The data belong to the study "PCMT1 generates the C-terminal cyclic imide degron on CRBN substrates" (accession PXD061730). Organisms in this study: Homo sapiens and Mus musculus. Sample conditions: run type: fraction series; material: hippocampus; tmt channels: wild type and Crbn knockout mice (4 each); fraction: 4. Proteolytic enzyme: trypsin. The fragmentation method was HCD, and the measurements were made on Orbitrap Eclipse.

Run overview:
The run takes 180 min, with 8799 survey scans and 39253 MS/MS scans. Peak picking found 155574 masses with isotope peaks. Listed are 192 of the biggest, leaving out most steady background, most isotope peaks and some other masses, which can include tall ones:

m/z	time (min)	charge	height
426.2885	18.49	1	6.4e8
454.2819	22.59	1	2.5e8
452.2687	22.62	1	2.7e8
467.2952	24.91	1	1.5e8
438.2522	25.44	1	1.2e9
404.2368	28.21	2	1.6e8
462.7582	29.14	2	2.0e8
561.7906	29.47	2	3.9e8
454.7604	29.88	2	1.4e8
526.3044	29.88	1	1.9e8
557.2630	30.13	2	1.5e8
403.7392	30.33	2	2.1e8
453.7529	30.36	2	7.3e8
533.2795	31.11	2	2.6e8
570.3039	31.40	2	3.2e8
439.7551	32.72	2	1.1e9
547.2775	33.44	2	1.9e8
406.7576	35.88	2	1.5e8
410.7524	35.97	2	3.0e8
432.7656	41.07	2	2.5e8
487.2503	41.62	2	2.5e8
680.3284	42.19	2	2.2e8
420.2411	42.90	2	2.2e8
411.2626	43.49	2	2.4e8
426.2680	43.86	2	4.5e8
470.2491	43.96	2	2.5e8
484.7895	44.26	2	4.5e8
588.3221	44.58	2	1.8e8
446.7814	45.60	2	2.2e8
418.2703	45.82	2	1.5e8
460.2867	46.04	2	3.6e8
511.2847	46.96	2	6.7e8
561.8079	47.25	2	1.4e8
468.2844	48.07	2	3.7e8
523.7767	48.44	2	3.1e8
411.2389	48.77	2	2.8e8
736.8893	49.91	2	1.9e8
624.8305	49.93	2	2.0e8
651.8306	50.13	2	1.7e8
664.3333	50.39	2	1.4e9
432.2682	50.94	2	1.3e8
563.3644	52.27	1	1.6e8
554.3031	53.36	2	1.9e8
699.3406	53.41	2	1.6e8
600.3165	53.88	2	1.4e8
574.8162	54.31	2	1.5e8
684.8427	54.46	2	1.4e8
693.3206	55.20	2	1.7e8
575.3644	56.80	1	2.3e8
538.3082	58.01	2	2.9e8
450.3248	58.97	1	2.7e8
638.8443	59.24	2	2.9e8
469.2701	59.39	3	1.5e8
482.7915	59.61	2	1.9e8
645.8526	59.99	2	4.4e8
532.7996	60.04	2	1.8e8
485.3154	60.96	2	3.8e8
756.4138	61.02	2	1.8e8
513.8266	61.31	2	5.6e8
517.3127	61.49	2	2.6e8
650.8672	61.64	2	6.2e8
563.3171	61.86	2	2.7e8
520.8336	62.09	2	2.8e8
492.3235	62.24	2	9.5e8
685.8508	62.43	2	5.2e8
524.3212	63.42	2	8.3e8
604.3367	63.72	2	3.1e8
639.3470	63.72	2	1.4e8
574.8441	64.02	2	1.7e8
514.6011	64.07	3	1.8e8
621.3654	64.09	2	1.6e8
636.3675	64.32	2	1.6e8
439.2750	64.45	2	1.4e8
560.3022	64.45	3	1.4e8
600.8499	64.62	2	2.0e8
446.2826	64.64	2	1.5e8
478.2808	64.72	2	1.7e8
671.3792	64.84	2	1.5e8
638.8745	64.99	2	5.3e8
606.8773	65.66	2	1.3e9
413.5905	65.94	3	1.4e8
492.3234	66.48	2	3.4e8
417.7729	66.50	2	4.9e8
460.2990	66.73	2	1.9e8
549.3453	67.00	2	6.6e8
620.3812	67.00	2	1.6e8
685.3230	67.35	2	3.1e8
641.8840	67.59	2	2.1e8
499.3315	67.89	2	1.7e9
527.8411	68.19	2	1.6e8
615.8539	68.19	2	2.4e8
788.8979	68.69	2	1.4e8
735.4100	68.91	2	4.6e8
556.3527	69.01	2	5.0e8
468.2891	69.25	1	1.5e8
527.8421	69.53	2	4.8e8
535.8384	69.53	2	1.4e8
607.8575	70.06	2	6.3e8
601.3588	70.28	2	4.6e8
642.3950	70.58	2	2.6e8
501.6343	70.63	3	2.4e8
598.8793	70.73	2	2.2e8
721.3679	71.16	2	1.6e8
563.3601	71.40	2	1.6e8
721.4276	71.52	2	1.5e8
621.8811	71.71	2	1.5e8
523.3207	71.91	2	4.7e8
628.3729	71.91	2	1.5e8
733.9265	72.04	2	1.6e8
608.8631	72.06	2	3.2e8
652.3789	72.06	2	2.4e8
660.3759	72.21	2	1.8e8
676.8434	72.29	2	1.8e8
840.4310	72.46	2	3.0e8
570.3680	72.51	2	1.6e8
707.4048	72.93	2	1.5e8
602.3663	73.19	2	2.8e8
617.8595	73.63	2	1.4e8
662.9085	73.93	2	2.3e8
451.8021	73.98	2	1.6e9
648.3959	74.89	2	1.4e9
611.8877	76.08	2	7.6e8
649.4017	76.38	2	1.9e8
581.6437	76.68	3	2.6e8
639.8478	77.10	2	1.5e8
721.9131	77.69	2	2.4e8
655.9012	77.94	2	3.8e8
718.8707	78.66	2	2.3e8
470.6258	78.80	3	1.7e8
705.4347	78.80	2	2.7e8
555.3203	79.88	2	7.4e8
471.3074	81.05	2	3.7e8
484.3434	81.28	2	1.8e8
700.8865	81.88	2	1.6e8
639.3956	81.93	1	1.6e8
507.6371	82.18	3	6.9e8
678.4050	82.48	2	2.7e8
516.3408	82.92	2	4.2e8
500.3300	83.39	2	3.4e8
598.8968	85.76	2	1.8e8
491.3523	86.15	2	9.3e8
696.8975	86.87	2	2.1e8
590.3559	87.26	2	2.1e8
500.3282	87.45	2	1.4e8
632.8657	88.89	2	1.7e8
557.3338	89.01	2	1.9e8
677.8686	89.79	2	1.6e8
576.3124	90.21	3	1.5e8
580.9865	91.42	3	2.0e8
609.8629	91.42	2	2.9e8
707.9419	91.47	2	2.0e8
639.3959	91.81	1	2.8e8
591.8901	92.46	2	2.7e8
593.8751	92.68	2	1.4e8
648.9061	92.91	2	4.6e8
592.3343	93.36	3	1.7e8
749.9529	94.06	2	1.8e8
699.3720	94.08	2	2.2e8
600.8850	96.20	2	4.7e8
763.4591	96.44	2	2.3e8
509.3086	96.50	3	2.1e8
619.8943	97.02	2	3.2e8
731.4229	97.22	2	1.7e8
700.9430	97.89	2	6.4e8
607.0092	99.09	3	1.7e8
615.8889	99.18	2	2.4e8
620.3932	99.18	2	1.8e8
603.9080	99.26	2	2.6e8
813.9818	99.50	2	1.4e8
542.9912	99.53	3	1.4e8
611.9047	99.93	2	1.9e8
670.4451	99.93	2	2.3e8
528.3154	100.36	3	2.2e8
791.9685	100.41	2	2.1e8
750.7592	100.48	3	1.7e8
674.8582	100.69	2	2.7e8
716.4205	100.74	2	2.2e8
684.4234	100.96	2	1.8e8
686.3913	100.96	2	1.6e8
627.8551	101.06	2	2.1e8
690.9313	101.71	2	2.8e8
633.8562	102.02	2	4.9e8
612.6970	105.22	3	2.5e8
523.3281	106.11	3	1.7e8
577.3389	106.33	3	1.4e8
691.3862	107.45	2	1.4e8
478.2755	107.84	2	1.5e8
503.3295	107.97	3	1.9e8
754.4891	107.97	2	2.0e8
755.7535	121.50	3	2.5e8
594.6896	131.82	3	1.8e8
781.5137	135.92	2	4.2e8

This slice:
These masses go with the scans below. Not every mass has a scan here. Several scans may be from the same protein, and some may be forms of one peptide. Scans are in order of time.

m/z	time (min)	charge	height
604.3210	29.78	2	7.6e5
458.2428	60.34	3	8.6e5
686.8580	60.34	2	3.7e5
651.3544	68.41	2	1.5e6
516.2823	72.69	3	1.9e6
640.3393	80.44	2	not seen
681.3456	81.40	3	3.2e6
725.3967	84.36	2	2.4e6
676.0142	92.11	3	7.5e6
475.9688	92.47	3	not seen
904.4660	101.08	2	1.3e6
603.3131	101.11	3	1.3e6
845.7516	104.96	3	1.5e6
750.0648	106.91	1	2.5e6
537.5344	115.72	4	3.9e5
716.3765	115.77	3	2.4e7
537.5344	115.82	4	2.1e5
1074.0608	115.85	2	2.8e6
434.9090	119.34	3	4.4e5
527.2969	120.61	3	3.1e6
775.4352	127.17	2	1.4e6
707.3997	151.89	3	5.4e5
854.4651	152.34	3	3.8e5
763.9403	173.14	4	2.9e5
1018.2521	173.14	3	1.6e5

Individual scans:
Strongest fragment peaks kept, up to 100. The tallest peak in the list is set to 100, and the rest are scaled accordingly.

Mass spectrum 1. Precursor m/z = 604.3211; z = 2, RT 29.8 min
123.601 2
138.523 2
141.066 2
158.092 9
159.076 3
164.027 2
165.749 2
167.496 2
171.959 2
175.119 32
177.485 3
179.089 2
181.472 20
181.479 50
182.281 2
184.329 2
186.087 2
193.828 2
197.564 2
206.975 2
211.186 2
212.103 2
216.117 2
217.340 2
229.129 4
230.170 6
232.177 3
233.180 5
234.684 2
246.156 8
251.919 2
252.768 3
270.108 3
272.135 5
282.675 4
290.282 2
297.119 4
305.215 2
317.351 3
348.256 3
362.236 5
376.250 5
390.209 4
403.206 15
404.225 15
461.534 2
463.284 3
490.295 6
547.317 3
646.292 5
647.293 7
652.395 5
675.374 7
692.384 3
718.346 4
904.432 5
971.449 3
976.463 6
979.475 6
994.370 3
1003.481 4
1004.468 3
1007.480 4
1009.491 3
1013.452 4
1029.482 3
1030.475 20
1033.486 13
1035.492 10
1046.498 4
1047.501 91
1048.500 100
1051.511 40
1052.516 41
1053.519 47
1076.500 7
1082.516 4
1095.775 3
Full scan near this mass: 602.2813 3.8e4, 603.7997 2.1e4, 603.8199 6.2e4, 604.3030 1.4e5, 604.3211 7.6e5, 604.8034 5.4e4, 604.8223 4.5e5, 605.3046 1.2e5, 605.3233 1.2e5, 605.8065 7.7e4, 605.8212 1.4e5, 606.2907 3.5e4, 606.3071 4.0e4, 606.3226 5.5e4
Best candidate: (tmtpro)-GQGQEGTAR - highly likely, 90%
What each peak is: 175.119 (y1) | 404.225 (y4) | 158.092 (y1-NH3) | 246.156 (y2) | 675.374 (b4) | 490.295 (b2) | 362.236 (b1) | 229.129 (y2-NH3) | 718.346 (y7) | 547.317 (b3) | 305.215 (intact tag)

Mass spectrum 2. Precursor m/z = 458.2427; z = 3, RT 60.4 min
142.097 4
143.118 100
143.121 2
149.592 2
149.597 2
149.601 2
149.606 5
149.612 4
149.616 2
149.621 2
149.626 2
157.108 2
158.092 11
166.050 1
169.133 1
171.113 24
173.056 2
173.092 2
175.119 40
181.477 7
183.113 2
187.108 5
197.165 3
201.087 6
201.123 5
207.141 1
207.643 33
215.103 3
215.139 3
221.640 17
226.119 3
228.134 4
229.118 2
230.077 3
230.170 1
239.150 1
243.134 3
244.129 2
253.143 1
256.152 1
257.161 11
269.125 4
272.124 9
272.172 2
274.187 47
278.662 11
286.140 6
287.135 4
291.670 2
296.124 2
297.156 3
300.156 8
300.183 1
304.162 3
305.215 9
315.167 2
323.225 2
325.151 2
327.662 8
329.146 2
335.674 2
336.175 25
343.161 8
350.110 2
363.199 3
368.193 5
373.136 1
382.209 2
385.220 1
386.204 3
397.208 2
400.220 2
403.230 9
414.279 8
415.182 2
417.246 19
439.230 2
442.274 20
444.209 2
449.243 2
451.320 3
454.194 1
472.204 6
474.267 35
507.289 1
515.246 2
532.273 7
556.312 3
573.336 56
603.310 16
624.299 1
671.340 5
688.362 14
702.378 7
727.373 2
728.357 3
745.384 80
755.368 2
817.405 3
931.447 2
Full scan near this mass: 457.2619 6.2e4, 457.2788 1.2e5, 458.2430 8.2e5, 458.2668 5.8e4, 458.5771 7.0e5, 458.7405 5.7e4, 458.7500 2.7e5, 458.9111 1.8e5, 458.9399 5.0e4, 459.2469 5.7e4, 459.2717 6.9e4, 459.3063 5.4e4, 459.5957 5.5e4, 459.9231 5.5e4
Best candidate: (tmtpro)-HNDVADLER - almost certain, 99%
What each peak is: 175.119 (y1) | 336.175 (b3++) | 442.274 (b1) | 417.246 (y3) | 221.640 (b1++) | 603.310 (y5) | 278.662 (b2++) | 158.092 (y1-NH3) | 305.215 (intact tag) | 327.662 (b3-NH3++) | 414.279 (a1) | 300.156 (internal-ADL) | 702.378 (y6) | 532.273 (y4) | 286.140 (internal-DVA) | 671.340 (b3) | 287.135 (y2-NH3) | 817.405 (y7) | 304.162 (y2) | 556.312 (b2) | 400.220 (y3-NH3) | 329.146 (internal-NDV) | 931.447 (y8) | 157.108 (y1-H2O) | 515.246 (y4-NH3)

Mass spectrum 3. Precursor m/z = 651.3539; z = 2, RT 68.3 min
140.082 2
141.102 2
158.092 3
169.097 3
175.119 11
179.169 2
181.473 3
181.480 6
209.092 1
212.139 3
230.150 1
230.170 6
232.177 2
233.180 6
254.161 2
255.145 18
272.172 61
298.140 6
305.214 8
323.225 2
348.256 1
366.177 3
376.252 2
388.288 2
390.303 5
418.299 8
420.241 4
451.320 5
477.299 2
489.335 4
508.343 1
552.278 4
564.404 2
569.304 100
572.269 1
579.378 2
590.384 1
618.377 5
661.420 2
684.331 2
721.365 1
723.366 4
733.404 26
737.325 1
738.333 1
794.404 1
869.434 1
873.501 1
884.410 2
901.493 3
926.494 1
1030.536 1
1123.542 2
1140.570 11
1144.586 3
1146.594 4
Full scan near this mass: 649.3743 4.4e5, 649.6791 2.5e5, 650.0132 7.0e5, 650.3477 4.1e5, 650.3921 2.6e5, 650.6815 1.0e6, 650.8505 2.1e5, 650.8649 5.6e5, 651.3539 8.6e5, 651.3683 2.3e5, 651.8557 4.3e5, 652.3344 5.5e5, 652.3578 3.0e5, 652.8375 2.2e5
Best candidate: (tmtpro)-LAEDPAEPR - almost certain, 99%
What each peak is: 569.304 (y5) | 272.172 (y2) | 733.404 (b4) | 255.145 (y2-NH3) | 175.119 (y1) | 305.214 (intact tag) | 418.299 (b1) | 298.140 (internal-PAE) | 390.303 (a1) | 618.377 (b3) | 552.278 (y5-NH3) | 489.335 (b2) | 169.097 (internal-PA) | 158.092 (y1-NH3) | 901.493 (b6) | 254.161 (y2-H2O) | 684.331 (y6) | 884.410 (y8) | 141.102 (internal-PA-CO) | 590.384 (a3) | 1030.536 (b7) | 873.501 (a6)

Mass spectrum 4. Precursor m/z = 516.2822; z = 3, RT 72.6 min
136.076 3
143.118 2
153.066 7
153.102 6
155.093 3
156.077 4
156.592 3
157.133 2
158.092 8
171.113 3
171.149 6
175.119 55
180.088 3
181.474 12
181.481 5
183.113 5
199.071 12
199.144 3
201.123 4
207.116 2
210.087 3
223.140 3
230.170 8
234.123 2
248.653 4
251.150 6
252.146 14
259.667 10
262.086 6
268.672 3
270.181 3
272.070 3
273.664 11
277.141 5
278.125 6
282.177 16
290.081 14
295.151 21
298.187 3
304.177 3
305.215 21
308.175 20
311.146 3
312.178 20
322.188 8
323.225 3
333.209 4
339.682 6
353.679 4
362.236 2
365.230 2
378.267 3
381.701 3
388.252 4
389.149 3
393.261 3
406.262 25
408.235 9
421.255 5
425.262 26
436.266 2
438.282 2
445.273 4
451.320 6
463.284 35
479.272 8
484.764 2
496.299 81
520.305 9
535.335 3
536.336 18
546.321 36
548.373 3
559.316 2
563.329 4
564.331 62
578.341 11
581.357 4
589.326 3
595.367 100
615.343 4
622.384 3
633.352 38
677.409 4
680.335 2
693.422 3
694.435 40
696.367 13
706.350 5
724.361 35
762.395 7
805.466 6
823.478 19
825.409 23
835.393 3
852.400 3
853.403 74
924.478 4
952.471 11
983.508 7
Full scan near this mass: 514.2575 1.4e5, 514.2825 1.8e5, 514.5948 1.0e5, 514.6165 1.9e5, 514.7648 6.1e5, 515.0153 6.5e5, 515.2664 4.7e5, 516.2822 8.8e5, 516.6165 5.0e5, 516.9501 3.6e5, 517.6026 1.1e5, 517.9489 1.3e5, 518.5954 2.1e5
Best candidate: (tmtpro)-TGTC(cam)EVVALHR - almost certain, 99%
What each peak is: 595.367 (y5) | 496.299 (y4) | 853.403 (b5) | 564.331 (b3) | 175.119 (y1) | 694.435 (y6) | 546.321 (b3-H2O) | 463.284 (b2) | 724.361 (b4) | 425.262 (y3) | 406.262 (b1) | 825.409 (a5) | 295.151 (y2-NH3) | 305.215 (intact tag) | 312.178 (y2) | 823.478 (y7) | 536.336 (a3) | 290.081 (internal-C(cam)E) | 696.367 (a4) | 578.341 (y5-NH3) | 952.471 (b6) | 408.235 (y3-NH3) | 479.272 (y4-NH3) | 322.188 (internal-ALH) | 158.092 (y1-NH3) | 983.508 (y8) | 251.150 (internal-LH) | 262.086 (internal-TC(cam)) | 805.466 (y7-H2O) | 171.149 (internal-VV-CO) | 706.350 (b4-H2O) | 421.255 (internal-VALH) | 924.478 (a6) | 248.653 (y4++) | 677.409 (y6-NH3) | 445.273 (b2-H2O) | 835.393 (b5-H2O) | 199.144 (internal-VV) | 378.267 (a1) | 272.070 (internal-C(cam)E-H2O) | 171.113 (internal-VA) | 270.181 (internal-VVA) | 298.187 (y5++) | 156.592 (y2++) | 389.149 (internal-C(cam)EV) | 143.118 (internal-VA-CO)

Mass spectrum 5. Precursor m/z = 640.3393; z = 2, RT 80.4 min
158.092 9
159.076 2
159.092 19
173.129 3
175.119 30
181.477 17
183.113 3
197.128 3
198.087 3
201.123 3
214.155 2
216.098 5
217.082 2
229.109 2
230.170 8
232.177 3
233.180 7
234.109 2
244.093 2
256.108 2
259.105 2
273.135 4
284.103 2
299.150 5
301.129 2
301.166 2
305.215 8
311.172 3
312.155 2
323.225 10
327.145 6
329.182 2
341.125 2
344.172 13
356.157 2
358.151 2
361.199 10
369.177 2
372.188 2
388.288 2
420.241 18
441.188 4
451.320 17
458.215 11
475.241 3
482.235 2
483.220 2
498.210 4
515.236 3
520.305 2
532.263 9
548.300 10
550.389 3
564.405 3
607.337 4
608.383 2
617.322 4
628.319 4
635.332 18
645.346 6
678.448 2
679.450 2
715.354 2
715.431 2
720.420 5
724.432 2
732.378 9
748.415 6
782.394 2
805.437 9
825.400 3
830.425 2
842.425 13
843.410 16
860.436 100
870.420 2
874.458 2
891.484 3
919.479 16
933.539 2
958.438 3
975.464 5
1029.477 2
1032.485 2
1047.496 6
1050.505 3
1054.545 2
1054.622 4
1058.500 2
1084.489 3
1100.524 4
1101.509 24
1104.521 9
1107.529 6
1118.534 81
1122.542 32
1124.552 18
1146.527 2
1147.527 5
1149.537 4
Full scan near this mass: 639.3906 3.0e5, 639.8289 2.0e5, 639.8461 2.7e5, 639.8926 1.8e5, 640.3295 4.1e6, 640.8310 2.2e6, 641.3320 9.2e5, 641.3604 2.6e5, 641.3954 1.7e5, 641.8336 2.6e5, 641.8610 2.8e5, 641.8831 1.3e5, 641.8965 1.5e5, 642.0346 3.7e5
Best candidate: (tmtpro)-DQSLGNWR - almost certain, 99%
What each peak is: 860.436 (y7) | 175.119 (y1) | 159.092 (immonium W) | 420.241 (b1) | 635.332 (b3) | 919.479 (b6) | 843.410 (y7-NH3) | 344.172 (y2-NH3) | 842.425 (y7-H2O) | 458.215 (y3-NH3) | 548.300 (b2) | 361.199 (y2) | 158.092 (y1-NH3) | 805.437 (b5) | 732.378 (y6) | 532.263 (y4) | 305.215 (intact tag) | 645.346 (y5) | 748.415 (b4) | 216.098 (internal-QS) | 720.420 (a4) | 617.322 (b3-H2O) | 607.337 (a3) | 628.319 (y5-NH3) | 273.135 (internal-NW-CO) | 173.129 (internal-SL-CO) | 198.087 (internal-QS-H2O) | 475.241 (y3) | 311.172 (internal-QSL-H2O) | 183.113 (internal-SL-H2O) | 201.123 (internal-SL) | 515.236 (y4-NH3) | 891.484 (a6) | 358.151 (internal-GNW) | 329.182 (internal-QSL) | 301.129 (internal-NW) | 715.354 (y6-NH3) | 520.305 (a2) | 372.188 (internal-SLGN)

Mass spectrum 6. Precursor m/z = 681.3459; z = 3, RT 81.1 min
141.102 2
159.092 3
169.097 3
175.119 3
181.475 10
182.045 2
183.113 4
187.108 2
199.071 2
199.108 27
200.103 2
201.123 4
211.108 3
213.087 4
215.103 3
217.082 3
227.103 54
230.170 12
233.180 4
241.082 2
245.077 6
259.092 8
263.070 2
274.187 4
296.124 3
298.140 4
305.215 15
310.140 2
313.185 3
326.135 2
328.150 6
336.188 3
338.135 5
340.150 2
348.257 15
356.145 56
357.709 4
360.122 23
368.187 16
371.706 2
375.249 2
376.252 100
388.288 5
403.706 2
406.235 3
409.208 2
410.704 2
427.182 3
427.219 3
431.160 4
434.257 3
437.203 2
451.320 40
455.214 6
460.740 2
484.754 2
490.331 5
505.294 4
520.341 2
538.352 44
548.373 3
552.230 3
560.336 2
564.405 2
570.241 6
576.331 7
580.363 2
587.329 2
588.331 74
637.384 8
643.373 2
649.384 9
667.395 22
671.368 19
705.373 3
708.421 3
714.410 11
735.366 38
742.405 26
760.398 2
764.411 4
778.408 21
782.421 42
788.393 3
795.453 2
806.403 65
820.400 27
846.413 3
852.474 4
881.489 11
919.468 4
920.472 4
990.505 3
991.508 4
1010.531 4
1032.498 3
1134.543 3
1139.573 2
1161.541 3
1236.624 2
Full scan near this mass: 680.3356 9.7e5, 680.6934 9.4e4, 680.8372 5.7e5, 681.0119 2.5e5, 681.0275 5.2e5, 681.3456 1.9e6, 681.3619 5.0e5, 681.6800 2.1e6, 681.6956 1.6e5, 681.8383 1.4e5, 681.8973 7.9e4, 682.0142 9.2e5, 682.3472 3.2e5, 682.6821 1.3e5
Best candidate: (tmtpro)-APDM(ox)APEEVDESK(tmtpro) - almost certain, 99%
What each peak is: 376.252 (b1) | 588.331 (b3) | 806.403 (b5) | 356.145 (internal-PEE) | 227.103 (internal-PE) | 538.352 (y2) | 782.421 (y4) | 451.320 (y1) | 735.366 (b4) | 199.108 (internal-PE-CO) | 742.405 (b5-CH4SO) | 360.122 (internal-PDM(ox)) | 667.395 (y3) | 778.408 (a5) | 671.368 (b4-CH4SO) | 305.215 (intact tag) | 348.257 (a1) | 881.489 (y5) | 649.384 (y3-H2O) | 259.092 (internal-EE) | 570.241 (internal-PEEVD) | 245.077 (internal-DE) | 455.214 (internal-PEEV) | 338.135 (internal-PEE-H2O) | 1010.531 (y6) | 431.160 (internal-PDM(ox)A) | 764.411 (y4-H2O) | 298.140 (internal-APE) | 213.087 (internal-PD) | 169.097 (internal-AP) | 215.103 (internal-VD) | 1032.498 (b7) | 427.182 (internal-APEE) | 1161.541 (b8) | 217.082 (internal-ES) | 788.393 (b5-H2O) | 241.082 (internal-EE-H2O) | 520.341 (y2-H2O) | 141.102 (internal-AP-CO) | 1139.573 (y7) | 1236.624 (y8) | 187.108 (internal-VD-CO) | 199.071 (internal-ES-H2O) | 263.070 (internal-DM(ox)) | 560.336 (a3)

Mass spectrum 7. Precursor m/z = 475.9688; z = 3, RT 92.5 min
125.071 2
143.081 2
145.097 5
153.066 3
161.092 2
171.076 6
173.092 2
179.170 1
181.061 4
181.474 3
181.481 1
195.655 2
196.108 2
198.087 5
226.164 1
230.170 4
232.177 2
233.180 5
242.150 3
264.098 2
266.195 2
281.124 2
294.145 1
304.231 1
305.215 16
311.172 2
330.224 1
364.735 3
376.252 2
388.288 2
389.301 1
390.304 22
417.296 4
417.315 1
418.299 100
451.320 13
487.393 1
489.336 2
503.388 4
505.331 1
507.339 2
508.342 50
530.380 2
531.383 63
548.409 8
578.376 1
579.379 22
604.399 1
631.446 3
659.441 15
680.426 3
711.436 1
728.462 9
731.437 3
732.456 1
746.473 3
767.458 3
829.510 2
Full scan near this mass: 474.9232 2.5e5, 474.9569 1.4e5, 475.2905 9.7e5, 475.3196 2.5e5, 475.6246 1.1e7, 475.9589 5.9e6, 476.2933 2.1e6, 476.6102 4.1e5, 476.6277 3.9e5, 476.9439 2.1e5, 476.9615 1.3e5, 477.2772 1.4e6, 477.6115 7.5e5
Best candidate: (tmtpro)-ILQSTAGK(tmtpro) - almost certain, 99%
What each peak is: 418.299 (b1) | 531.383 (b2) | 508.342 (y2) | 579.379 (y3) | 390.304 (a1) | 305.215 (intact tag) | 659.441 (b3) | 451.320 (y1) | 728.462 (b4-H2O) | 145.097 (internal-TA-CO) | 503.388 (a2) | 680.426 (y4) | 746.473 (b4) | 767.458 (y5) | 631.446 (a3) | 242.150 (internal-LQ) | 829.510 (b5-H2O) | 173.092 (internal-TA) | 226.164 (y1++)

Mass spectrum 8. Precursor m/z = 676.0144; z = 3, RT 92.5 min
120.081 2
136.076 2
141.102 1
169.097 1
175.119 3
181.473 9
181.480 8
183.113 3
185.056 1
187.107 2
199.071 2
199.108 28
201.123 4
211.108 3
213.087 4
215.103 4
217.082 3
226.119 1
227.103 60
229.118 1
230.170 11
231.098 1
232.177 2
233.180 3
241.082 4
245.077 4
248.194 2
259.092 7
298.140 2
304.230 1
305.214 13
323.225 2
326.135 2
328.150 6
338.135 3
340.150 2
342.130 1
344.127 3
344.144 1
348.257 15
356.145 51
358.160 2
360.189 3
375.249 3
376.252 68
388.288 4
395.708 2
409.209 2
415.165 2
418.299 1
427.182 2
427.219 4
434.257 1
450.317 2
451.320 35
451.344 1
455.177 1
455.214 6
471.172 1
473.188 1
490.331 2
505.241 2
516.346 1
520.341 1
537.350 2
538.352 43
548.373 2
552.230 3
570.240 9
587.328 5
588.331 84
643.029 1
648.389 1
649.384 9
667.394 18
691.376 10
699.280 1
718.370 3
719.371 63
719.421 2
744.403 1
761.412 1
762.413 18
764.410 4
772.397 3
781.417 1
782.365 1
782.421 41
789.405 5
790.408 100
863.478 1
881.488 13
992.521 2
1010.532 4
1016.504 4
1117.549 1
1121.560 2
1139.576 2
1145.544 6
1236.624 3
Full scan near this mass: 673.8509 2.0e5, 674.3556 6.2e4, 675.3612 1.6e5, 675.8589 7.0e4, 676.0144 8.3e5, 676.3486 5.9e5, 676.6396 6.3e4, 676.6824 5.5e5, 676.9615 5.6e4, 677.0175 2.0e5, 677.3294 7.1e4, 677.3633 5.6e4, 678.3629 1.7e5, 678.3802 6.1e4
Against scan 6, the neutral mass is about 15.99 Da lighter. Recurring here: scan 6's y1, y2, y3, y4, y5, y6, y7 and y8. Moved by the same mass: that scan's b4 to 719.371, b5 to 790.408, b7 to 1016.504, b8 to 1145.544.
Best candidate: (tmtpro)-APDMAPEEVDESK(tmtpro) - almost certain, 99%
What each peak is: 790.408 (b5) | 588.331 (b3) | 376.252 (b1) | 719.371 (b4) | 227.103 (internal-PE) | 356.145 (internal-PEE) | 538.352 (y2) | 782.421 (y4) | 451.320 (y1) | 199.108 (internal-PE-CO) | 762.413 (a5) | 667.394 (y3) | 348.257 (a1) | 881.488 (y5) | 305.214 (intact tag) | 691.376 (a4) | 649.384 (y3-H2O) | 570.240 (internal-PEEVD) | 259.092 (internal-EE) | 1145.544 (b8) | 455.214 (internal-PEEV) | 764.410 (y4-H2O) | 1016.504 (b7) | 201.123 (internal-EV-CO) | 245.077 (internal-DE) | 213.087 (internal-PD) | 241.082 (internal-EE-H2O) | 1010.532 (y6) | 215.103 (internal-VD) | 217.082 (internal-ES) | 1236.624 (y8) | 344.127 (internal-PDM) | 211.108 (internal-EV-H2O) | 338.135 (internal-PEE-H2O) | 772.397 (b5-H2O) | 298.140 (internal-APE) | 1139.576 (y7) | 992.521 (y6-H2O) | 415.165 (internal-PDMA) | 1121.560 (y7-H2O) | 427.182 (internal-APEE) | 199.071 (internal-ES-H2O) | 340.150 (internal-EEV-H2O) | 187.107 (internal-VD-CO) | 326.135 (internal-EVD-H2O) | 358.160 (internal-EEV) | 141.102 (internal-AP-CO) | 1117.549 (a8) | 231.098 (internal-EE-CO) | 169.097 (internal-AP) | 229.118 (internal-EV) | 699.280 (internal-PEEVDE) | 344.144 (internal-EVD) | 863.478 (y5-H2O) | 473.188 (internal-EEVD) | 520.341 (y2-H2O)

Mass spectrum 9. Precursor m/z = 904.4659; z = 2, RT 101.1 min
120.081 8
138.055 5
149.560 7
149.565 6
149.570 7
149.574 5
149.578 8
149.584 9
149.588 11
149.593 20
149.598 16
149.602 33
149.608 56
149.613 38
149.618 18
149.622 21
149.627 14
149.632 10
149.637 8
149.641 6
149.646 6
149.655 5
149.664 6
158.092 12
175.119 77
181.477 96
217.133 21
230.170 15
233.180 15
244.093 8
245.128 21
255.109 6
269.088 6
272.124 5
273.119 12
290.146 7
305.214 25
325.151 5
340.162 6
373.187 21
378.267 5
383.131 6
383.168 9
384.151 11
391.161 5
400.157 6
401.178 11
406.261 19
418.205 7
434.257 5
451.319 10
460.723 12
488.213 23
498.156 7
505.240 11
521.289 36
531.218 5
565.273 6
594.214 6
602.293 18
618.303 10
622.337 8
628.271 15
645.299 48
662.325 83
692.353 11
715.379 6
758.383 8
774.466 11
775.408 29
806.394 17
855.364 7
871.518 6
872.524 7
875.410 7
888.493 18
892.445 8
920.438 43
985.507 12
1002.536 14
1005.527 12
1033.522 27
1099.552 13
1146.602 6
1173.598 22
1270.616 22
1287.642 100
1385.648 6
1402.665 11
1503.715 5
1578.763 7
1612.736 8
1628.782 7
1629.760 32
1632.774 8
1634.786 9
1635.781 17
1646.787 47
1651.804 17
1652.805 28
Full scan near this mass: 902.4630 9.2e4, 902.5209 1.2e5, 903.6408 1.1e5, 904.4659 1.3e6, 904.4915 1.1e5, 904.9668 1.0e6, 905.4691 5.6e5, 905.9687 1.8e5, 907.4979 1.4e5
Best candidate: (tmtpro)-TDNGNNLLPFQDR - almost certain, 99%
What each peak is: 1287.642 (y11) | 662.325 (y5) | 175.119 (y1) | 645.299 (y5-NH3) | 920.438 (b6) | 521.289 (b2) | 775.408 (y6) | 1033.522 (b7) | 305.214 (intact tag) | 488.213 (internal-PFQD) | 1173.598 (y10) | 1270.616 (y11-NH3) | 373.187 (internal-PFQ) | 217.133 (internal-PF-CO) | 245.128 (internal-PF) | 406.261 (b1) | 888.493 (y7) | 806.394 (b5) | 1002.536 (y8) | 1099.552 (y9-NH3) | 985.507 (y8-NH3) | 158.092 (y1-NH3) | 1005.527 (a7) | 273.119 (y2-NH3) | 401.178 (y3-NH3) | 692.353 (b4) | 1402.665 (y12) | 618.303 (b3-NH3) | 120.081 (immonium F) | 244.093 (internal-QD) | 758.383 (y6-NH3) | 892.445 (a6) | 290.146 (y2) | 418.205 (y3) | 565.273 (y4) | 1146.602 (b8) | 400.157 (internal-NGNN) | 1385.648 (y12-NH3) | 391.161 (internal-FQD) | 378.267 (a1)

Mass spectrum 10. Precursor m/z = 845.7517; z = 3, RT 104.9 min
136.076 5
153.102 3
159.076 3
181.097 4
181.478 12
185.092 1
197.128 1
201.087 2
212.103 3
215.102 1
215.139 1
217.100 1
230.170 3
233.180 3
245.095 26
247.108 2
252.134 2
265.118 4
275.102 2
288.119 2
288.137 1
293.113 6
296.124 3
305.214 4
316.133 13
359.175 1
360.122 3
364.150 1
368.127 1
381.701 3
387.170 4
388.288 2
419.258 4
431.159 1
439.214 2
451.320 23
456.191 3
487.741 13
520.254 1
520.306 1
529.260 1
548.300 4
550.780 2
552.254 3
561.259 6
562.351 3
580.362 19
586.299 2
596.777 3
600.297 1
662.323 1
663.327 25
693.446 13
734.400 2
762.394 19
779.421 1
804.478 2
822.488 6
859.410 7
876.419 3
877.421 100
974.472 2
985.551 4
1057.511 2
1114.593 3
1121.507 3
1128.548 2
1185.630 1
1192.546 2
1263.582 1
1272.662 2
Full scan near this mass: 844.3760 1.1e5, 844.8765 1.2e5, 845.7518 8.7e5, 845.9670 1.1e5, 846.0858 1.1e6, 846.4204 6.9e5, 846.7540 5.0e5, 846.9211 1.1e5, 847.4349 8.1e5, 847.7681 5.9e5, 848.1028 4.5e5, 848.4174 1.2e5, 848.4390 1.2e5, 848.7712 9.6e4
Best candidate: (tmtpro)-NEDVDPM(ox)AASAEYELEK(tmtpro) - almost certain, 99%
What each peak is: 877.421 (b5) | 245.095 (internal-PM(ox)) | 663.327 (b3) | 451.320 (y1) | 762.394 (b4) | 580.362 (y2) | 316.133 (internal-PM(ox)A) | 693.446 (y3) | 859.410 (b5-H2O) | 822.488 (y4) | 293.113 (internal-EY) | 136.076 (immonium Y) | 985.551 (y5) | 548.300 (b2) | 419.258 (b1) | 305.214 (intact tag) | 265.118 (internal-EY-CO) | 387.170 (internal-PM(ox)AA) | 562.351 (y2-H2O) | 1121.507 (b7) | 159.076 (internal-AS) | 1114.593 (y6) | 360.122 (internal-DPM(ox)) | 734.400 (a4) | 288.119 (internal-SAE) | 1272.662 (y8) | 1192.546 (b8) | 1057.511 (b7-CH4SO) | 201.087 (internal-AE) | 804.478 (y4-H2O) | 1128.548 (b8-CH4SO) | 275.102 (internal-EY-H2O) | 974.472 (b6) | 217.100 (internal-PM(ox)-CO) | 1263.582 (b9) | 215.102 (internal-DV) | 431.159 (internal-DPM(ox)A) | 1185.630 (y7) | 520.306 (a2) | 364.150 (internal-AEY)

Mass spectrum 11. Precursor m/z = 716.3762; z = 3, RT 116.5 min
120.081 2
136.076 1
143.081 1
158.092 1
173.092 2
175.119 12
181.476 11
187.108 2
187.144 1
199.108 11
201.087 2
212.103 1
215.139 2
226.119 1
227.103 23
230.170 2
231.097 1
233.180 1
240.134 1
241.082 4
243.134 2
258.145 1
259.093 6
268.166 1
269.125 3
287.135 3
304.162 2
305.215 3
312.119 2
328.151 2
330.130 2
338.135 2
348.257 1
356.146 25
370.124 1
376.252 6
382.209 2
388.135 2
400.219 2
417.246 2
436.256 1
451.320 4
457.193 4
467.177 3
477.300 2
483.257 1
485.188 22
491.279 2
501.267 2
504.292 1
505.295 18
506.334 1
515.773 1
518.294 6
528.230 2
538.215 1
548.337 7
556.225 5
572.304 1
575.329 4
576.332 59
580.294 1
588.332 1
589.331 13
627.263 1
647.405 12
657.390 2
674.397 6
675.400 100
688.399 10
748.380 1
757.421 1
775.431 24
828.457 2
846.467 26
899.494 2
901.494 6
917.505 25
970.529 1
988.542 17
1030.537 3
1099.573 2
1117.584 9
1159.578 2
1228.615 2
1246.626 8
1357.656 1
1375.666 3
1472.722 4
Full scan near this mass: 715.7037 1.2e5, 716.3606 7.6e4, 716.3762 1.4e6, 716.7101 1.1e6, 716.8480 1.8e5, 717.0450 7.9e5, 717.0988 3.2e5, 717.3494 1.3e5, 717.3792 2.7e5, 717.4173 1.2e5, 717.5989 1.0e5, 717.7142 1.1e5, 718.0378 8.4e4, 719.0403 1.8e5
Best candidate: (tmtpro)-AEAVPEEEAAASVATLER - almost certain, 99%
What each peak is: 675.400 (b4) | 576.332 (b3) | 846.467 (y8) | 356.146 (internal-PEE) | 917.505 (y9) | 775.431 (y7) | 227.103 (internal-PE) | 485.188 (internal-PEEE) | 505.295 (b2) | 988.542 (y10) | 589.331 (y5) | 647.405 (a4) | 175.119 (y1) | 199.108 (internal-PE-CO) | 688.399 (y6) | 1117.584 (y11) | 1246.626 (y12) | 548.337 (a3) | 901.494 (b6) | 518.294 (y4) | 376.252 (b1) | 259.093 (internal-EE) | 556.225 (internal-PEEEA) | 1472.722 (y14) | 241.082 (internal-EE-H2O) | 305.215 (intact tag) | 1030.537 (b7) | 287.135 (y2-NH3) | 1375.666 (y13) | 400.219 (y3-NH3) | 330.130 (internal-EEA) | 304.162 (y2) | 417.246 (y3) | 1228.615 (y12-H2O) | 899.494 (y9-H2O) | 501.267 (y4-NH3) | 312.119 (internal-EEA-H2O) | 828.457 (y8-H2O) | 338.135 (internal-PEE-H2O) | 243.134 (internal-LE) | 215.139 (internal-TL) | 187.108 (internal-SV) | 388.135 (internal-EEE) | 201.087 (internal-EA) | 657.390 (b4-H2O) | 1099.573 (y11-H2O) | 173.092 (internal-AT) | 477.300 (a2) | 1159.578 (b8) | 158.092 (y1-NH3) | 627.263 (internal-PEEEAA) | 231.097 (internal-EE-CO) | 757.421 (y7-H2O) | 240.134 (internal-ASV-H2O) | 143.081 (internal-AA) | 572.304 (y5-NH3) | 1357.656 (y13-H2O) | 348.257 (a1) | 370.124 (internal-EEE-H2O) | 970.529 (y10-H2O) | 268.166 (internal-AVP) | 258.145 (internal-ASV) | 187.144 (internal-TL-CO)

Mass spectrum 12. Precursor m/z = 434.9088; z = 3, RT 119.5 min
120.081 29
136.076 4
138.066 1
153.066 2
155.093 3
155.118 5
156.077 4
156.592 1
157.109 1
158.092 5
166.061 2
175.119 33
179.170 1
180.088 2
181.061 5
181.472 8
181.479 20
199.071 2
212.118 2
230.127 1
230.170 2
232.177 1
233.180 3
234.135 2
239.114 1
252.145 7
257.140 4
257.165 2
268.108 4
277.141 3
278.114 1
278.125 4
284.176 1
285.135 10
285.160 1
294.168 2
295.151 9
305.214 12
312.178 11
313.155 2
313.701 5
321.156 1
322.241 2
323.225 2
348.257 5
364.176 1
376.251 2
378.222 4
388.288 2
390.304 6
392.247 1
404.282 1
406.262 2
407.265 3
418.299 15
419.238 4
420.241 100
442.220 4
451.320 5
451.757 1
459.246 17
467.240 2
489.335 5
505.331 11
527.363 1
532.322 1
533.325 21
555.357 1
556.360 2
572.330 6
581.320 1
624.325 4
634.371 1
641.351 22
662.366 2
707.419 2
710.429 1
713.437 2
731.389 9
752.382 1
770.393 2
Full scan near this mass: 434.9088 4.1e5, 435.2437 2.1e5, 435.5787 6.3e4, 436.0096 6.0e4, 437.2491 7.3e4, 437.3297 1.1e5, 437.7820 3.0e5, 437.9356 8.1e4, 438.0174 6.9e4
Best candidate: (tmtpro)-DLES(-h2o)LFHR - highly likely, 90%
What each peak is: 420.241 (b1) | 175.119 (y1) | 120.081 (immonium F) | 641.351 (y5) | 533.325 (b2) | 459.246 (y3) | 305.214 (intact tag) | 505.331 (a2) | 312.178 (y2) | 285.135 (internal-FH) | 295.151 (y2-NH3) | 731.389 (b4) | 572.330 (y4) | 181.061 (internal-ES(-h2o)-H2O) | 158.092 (y1-NH3) | 624.325 (y5-NH3) | 442.220 (y3-NH3) | 257.140 (internal-FH-CO) | 294.168 (y2-H2O) | 199.071 (internal-ES(-h2o)) | 662.366 (b3) | 770.393 (y6) | 467.240 (internal-S(-h2o)LFH) | 156.592 (y2++) | 157.109 (y1-H2O) | 634.371 (a3) | 230.127 (y3++) | 752.382 (y6-H2O) | 392.247 (a1)

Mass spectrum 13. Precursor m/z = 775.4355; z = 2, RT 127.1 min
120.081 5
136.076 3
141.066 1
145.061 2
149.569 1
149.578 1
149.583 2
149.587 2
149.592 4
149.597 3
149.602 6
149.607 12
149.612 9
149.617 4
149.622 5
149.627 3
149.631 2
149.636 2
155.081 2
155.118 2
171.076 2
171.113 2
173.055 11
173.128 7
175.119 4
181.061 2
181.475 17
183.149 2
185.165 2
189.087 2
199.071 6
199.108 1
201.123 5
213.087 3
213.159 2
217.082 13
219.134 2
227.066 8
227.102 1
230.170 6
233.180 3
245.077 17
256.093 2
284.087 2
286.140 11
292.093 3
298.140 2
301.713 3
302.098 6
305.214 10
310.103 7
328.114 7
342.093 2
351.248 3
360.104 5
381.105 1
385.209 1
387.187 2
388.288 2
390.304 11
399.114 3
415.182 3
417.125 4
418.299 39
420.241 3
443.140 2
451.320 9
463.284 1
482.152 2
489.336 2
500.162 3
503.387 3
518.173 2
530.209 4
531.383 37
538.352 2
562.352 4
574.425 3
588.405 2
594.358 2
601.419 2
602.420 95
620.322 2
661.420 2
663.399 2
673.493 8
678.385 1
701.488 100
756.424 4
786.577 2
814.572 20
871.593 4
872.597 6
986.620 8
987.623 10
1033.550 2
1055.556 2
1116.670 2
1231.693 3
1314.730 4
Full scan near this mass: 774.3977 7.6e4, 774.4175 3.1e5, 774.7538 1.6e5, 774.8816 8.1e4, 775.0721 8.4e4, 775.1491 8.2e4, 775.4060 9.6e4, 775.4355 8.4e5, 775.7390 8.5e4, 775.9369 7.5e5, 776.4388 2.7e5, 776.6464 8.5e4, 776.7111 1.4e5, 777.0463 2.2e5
Best candidate: (tmtpro)-LIAVIGDEDTVT - almost certain, 99%
What each peak is: 701.488 (b4) | 602.420 (b3) | 418.299 (b1) | 531.383 (b2) | 814.572 (b5) | 245.077 (internal-DE) | 217.082 (internal-DT) | 286.140 (internal-IGD) | 390.304 (a1) | 173.055 (internal-GD) | 305.214 (intact tag) | 673.493 (a4) | 227.066 (internal-DE-H2O) | 986.620 (b7) | 199.071 (internal-DT-H2O) | 302.098 (internal-GDE) | 201.123 (y2-H2O) | 360.104 (internal-DED) | 417.125 (internal-GDED) | 871.593 (b6) | 574.425 (a3) | 503.387 (a2) | 415.182 (internal-IGDE) | 171.113 (internal-AV) | 786.577 (a5) | 185.165 (internal-VI-CO) | 284.087 (internal-GDE-H2O) | 145.061 (internal-GD-CO) | 219.134 (y2) | 342.093 (internal-DED-H2O) | 213.159 (internal-VI) | 189.087 (internal-DT-CO) | 385.209 (internal-VIGD)

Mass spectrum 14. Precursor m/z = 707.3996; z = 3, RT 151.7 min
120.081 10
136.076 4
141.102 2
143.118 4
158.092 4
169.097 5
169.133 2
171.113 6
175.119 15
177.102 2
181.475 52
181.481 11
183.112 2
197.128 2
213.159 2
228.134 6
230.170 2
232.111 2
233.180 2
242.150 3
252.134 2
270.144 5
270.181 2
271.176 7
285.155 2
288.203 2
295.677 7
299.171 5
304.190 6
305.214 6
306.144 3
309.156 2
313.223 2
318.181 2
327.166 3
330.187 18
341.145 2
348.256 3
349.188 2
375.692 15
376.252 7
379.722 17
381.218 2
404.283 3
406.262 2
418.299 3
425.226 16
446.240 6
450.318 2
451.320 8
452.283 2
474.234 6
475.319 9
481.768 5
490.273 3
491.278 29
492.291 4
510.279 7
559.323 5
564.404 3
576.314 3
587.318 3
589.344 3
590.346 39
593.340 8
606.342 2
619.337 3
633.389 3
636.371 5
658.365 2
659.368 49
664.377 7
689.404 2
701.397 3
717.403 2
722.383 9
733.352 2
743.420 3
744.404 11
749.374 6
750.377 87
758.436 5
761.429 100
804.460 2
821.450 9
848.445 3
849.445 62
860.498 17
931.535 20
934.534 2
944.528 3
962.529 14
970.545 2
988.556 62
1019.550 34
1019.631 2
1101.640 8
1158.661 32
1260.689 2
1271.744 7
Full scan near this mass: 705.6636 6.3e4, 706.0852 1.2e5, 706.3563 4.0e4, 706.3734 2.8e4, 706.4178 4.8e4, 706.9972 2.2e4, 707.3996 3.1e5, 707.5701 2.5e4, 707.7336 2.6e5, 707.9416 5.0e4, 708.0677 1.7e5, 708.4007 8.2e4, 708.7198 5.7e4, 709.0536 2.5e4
Best candidate: (tmtpro)-ADVC(cam)VLGIGAVPATGFLR - almost certain, 99%
What each peak is: 761.429 (y7) | 750.377 (b4) | 849.445 (b5) | 988.556 (y10) | 590.346 (b3) | 1019.550 (b7) | 1158.661 (y12) | 491.278 (b2) | 931.535 (y9) | 860.498 (y8) | 175.119 (y1) | 962.529 (b6) | 744.404 (y7-NH3) | 120.081 (immonium F) | 722.383 (a4) | 821.450 (a5) | 1101.640 (y11) | 593.340 (y5) | 1271.744 (y13) | 376.252 (b1) | 664.377 (y6) | 271.176 (y2-NH3) | 474.234 (internal-PATGF) | 305.214 (intact tag) | 171.113 (internal-LG) | 228.134 (internal-GIG) | 636.371 (y13++) | 270.144 (internal-PAT) | 299.171 (internal-GIGA) | 169.097 (internal-PA) | 492.291 (y4) | 143.118 (internal-LG-CO) | 158.092 (y1-NH3) | 242.150 (internal-IGA) | 306.144 (internal-TGF) | 701.397 (p-H2O+++) | 587.318 (internal-PATGFL) | 743.420 (y7-H2O) | 348.256 (a1) | 576.314 (y5-NH3) | 327.166 (internal-PATG) | 1260.689 (b10) | 288.203 (y2) | 213.159 (internal-VL) | 252.134 (internal-PAT-H2O) | 318.181 (internal-GFL) | 169.133 (internal-VP-CO) | 970.545 (y10-H2O) | 141.102 (internal-PA-CO) | 934.534 (a6) | 270.181 (internal-VLG) | 197.128 (internal-VP) | 381.218 (y7++)

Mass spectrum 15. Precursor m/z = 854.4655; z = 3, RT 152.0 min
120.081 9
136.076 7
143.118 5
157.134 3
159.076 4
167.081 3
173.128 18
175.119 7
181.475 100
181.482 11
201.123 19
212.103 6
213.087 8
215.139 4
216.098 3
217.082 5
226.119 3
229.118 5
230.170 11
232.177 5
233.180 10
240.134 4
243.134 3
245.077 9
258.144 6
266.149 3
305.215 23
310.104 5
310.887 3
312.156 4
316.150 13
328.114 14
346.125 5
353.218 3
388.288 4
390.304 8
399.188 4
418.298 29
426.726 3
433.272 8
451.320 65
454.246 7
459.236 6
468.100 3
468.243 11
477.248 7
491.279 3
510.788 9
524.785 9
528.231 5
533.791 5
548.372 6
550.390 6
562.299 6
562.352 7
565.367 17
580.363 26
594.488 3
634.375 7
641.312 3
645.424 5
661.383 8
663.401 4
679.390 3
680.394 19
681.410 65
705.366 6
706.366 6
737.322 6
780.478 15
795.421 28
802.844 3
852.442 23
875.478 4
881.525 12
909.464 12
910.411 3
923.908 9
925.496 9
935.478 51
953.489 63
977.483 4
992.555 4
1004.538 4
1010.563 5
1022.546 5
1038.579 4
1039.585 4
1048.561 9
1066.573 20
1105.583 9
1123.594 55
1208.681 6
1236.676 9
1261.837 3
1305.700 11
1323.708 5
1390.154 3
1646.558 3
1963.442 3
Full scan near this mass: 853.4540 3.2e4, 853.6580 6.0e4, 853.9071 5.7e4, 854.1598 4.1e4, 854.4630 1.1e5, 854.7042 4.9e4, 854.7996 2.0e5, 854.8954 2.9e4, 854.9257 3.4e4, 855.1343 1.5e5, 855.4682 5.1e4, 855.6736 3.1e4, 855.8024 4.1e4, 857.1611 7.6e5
Best candidate: (tmtpro)-LFDDGTLGISLDETVTEK(tmtpro) - almost certain, 99%
What each peak is: 451.320 (y1) | 681.410 (y3) | 953.489 (b6) | 1123.594 (b8) | 935.478 (b6-H2O) | 418.298 (b1) | 795.421 (b4) | 580.363 (y2) | 305.215 (intact tag) | 852.442 (b5) | 1066.573 (b7) | 201.123 (internal-IS) | 680.394 (b3) | 173.128 (internal-IS-CO) | 565.367 (b2) | 780.478 (y4) | 328.114 (internal-DET-H2O) | 316.150 (internal-SLD) | 881.525 (y5) | 1305.700 (b10-H2O) | 1236.676 (b9) | 245.077 (internal-DE) | 1048.561 (b7-H2O) | 120.081 (immonium F) | 1105.583 (b8-H2O) | 925.496 (a6) | 390.304 (a1) | 562.352 (y2-H2O) | 258.144 (internal-GIS) | 1208.681 (a9) | 217.082 (internal-DE-CO) | 229.118 (internal-LD) | 346.125 (internal-DET) | 1323.708 (b10) | 1010.563 (y6) | 215.139 (internal-TL) | 663.401 (y3-H2O) | 992.555 (y6-H2O) | 1039.585 (a7 isotope) | 159.076 (internal-GT) | 875.478 (y14-NH3++) | 1038.579 (a7) | 240.134 (internal-GIS-H2O)

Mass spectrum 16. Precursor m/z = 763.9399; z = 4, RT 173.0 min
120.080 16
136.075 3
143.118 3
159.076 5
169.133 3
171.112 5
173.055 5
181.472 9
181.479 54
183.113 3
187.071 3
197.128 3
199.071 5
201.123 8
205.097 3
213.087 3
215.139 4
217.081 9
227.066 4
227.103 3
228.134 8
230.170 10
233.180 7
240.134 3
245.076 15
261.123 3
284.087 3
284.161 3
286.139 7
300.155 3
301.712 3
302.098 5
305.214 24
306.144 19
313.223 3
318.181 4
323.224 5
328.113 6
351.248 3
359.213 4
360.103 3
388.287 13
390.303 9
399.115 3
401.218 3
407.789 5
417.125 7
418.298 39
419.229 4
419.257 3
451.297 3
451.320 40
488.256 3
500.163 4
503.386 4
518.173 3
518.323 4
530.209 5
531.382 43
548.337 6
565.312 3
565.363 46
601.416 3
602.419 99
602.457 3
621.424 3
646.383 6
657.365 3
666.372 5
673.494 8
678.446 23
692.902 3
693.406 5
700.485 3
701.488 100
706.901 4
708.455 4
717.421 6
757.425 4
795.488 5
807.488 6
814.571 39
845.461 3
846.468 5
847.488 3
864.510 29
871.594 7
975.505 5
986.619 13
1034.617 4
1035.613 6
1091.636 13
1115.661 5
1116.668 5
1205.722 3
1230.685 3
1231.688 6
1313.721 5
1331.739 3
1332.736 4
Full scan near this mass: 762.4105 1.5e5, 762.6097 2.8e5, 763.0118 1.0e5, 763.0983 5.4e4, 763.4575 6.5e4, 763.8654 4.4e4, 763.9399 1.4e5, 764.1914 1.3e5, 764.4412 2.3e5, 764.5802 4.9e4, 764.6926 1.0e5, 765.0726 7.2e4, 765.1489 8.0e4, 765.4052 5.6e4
Against scan 13, the neutral mass is about 1502.87 Da heavier. Shared peaks include that scan's b1, b2, b3, b4, b5, b6 and b7.
Best candidate: (tmtpro)-LIAVIGDEDTVTGFLLGGIGELNK(tmtpro) - almost certain, 99%
What each peak is: 701.488 (b4) | 602.419 (b3) | 565.363 (y2) | 531.382 (b2) | 451.320 (y1) | 418.298 (b1) | 814.571 (b5) | 864.510 (y5) | 305.214 (intact tag) | 678.446 (y3) | 306.144 (internal-TGF) | 120.080 (immonium F) | 245.076 (internal-DE) | 986.619 (b7) | 1091.636 (y8) | 217.081 (internal-DT) | 390.303 (a1) | 201.123 (internal-TV) | 228.134 (internal-LN) | 673.494 (a4) | 286.139 (internal-IGD) | 871.594 (b6) | 417.125 (internal-GDED) | 807.488 (y4) | 548.337 (y2-NH3) | 173.055 (internal-GD) | 302.098 (internal-GDE) | 1116.668 (b8 isotope) | 171.112 (internal-AV) | 159.076 (internal-TG) | 199.071 (internal-DT-H2O) | 1115.661 (b8) | 1313.721 (b10-H2O) | 227.066 (internal-DE-H2O) | 419.229 (internal-TGFL) | 318.181 (internal-GFL) | 1332.736 (b10 isotope) | 503.386 (a2) | 1034.617 (y7) | 183.113 (internal-TV-H2O) | 143.118 (internal-AV-CO) | 205.097 (internal-GF) | 360.103 (internal-DED) | 187.071 (internal-GE) | 284.087 (internal-GDE-H2O) | 300.155 (internal-IGE) | 1230.685 (b9) | 1331.739 (b10) | 847.488 (y5-NH3)

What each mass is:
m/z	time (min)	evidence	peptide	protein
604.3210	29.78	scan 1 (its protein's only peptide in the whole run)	(tmtpro)-GQGQEGTAR	Sorbs1 (rests on one peptide)
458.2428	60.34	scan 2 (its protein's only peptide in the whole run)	(tmtpro)-HNDVADLER	Sptlc1 (rests on one peptide)
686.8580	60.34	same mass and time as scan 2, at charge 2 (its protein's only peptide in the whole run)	(tmtpro)-HNDVADLER	Sptlc1 (rests on one peptide)
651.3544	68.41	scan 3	(tmtpro)-LAEDPAEPR	Kcnj11
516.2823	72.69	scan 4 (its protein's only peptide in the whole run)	(tmtpro)-TGTC(cam)EVVALHR	Tafa2 (rests on one peptide)
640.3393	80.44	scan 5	(tmtpro)-DQSLGNWR	Lmnb2
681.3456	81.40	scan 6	(tmtpro)-APDM(ox)APEEVDESK(tmtpro)	Ppp1r9b
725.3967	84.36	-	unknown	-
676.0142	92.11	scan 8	(tmtpro)-APDMAPEEVDESK(tmtpro)	Ppp1r9b
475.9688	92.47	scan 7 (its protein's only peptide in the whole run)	(tmtpro)-ILQSTAGK(tmtpro)	Gstz1 (rests on one peptide)
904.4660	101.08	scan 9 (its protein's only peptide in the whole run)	(tmtpro)-TDNGNNLLPFQDR	Cpeb3 (rests on one peptide)
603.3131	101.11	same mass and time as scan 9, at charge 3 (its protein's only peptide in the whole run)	(tmtpro)-TDNGNNLLPFQDR	Cpeb3 (rests on one peptide)
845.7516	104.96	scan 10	(tmtpro)-NEDVDPM(ox)AASAEYELEK(tmtpro)	Ppp1r9b
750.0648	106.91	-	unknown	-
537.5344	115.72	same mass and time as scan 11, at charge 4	(tmtpro)-AEAVPEEEAAASVATLER	Ppp1r9b
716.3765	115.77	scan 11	(tmtpro)-AEAVPEEEAAASVATLER	Ppp1r9b
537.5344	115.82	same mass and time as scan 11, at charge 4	(tmtpro)-AEAVPEEEAAASVATLER	Ppp1r9b
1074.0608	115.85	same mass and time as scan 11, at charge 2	(tmtpro)-AEAVPEEEAAASVATLER	Ppp1r9b
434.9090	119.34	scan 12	(tmtpro)-DLES(-h2o)LFHR	Lmnb2
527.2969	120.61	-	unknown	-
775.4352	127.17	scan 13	(tmtpro)-LIAVIGDEDTVT	Atp6v1f
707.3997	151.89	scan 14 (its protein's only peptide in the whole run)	(tmtpro)-ADVC(cam)VLGIGAVPATGFLR	Aifm3 (rests on one peptide)
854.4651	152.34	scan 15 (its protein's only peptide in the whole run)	(tmtpro)-LFDDGTLGISLDETVTEK(tmtpro)	Gldc (rests on one peptide)
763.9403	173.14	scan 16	(tmtpro)-LIAVIGDEDTVTGFLLGGIGELNK(tmtpro)	Atp6v1f
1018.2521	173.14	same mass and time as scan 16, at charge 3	(tmtpro)-LIAVIGDEDTVTGFLLGGIGELNK(tmtpro)	Atp6v1f

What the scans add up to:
- Scans 5 and 12: 2 peptides of Lamin-B2 (Lmnb2, P21619). These scans cover residues 129-136 and 471-478 of its 596 residues.
- Scans 6, 8, 10 and 11: 3 peptides of Neurabin-2 (Ppp1r9b, Q6R891). These scans cover residues 347-364, 371-383 and 471-487 of its 817 residues.
- Scans 13 and 16: 2 peptides of V-type proton ATPase subunit F (Atp6v1f, Q9D1K2). These scans cover residues 7-30 of its 119 residues.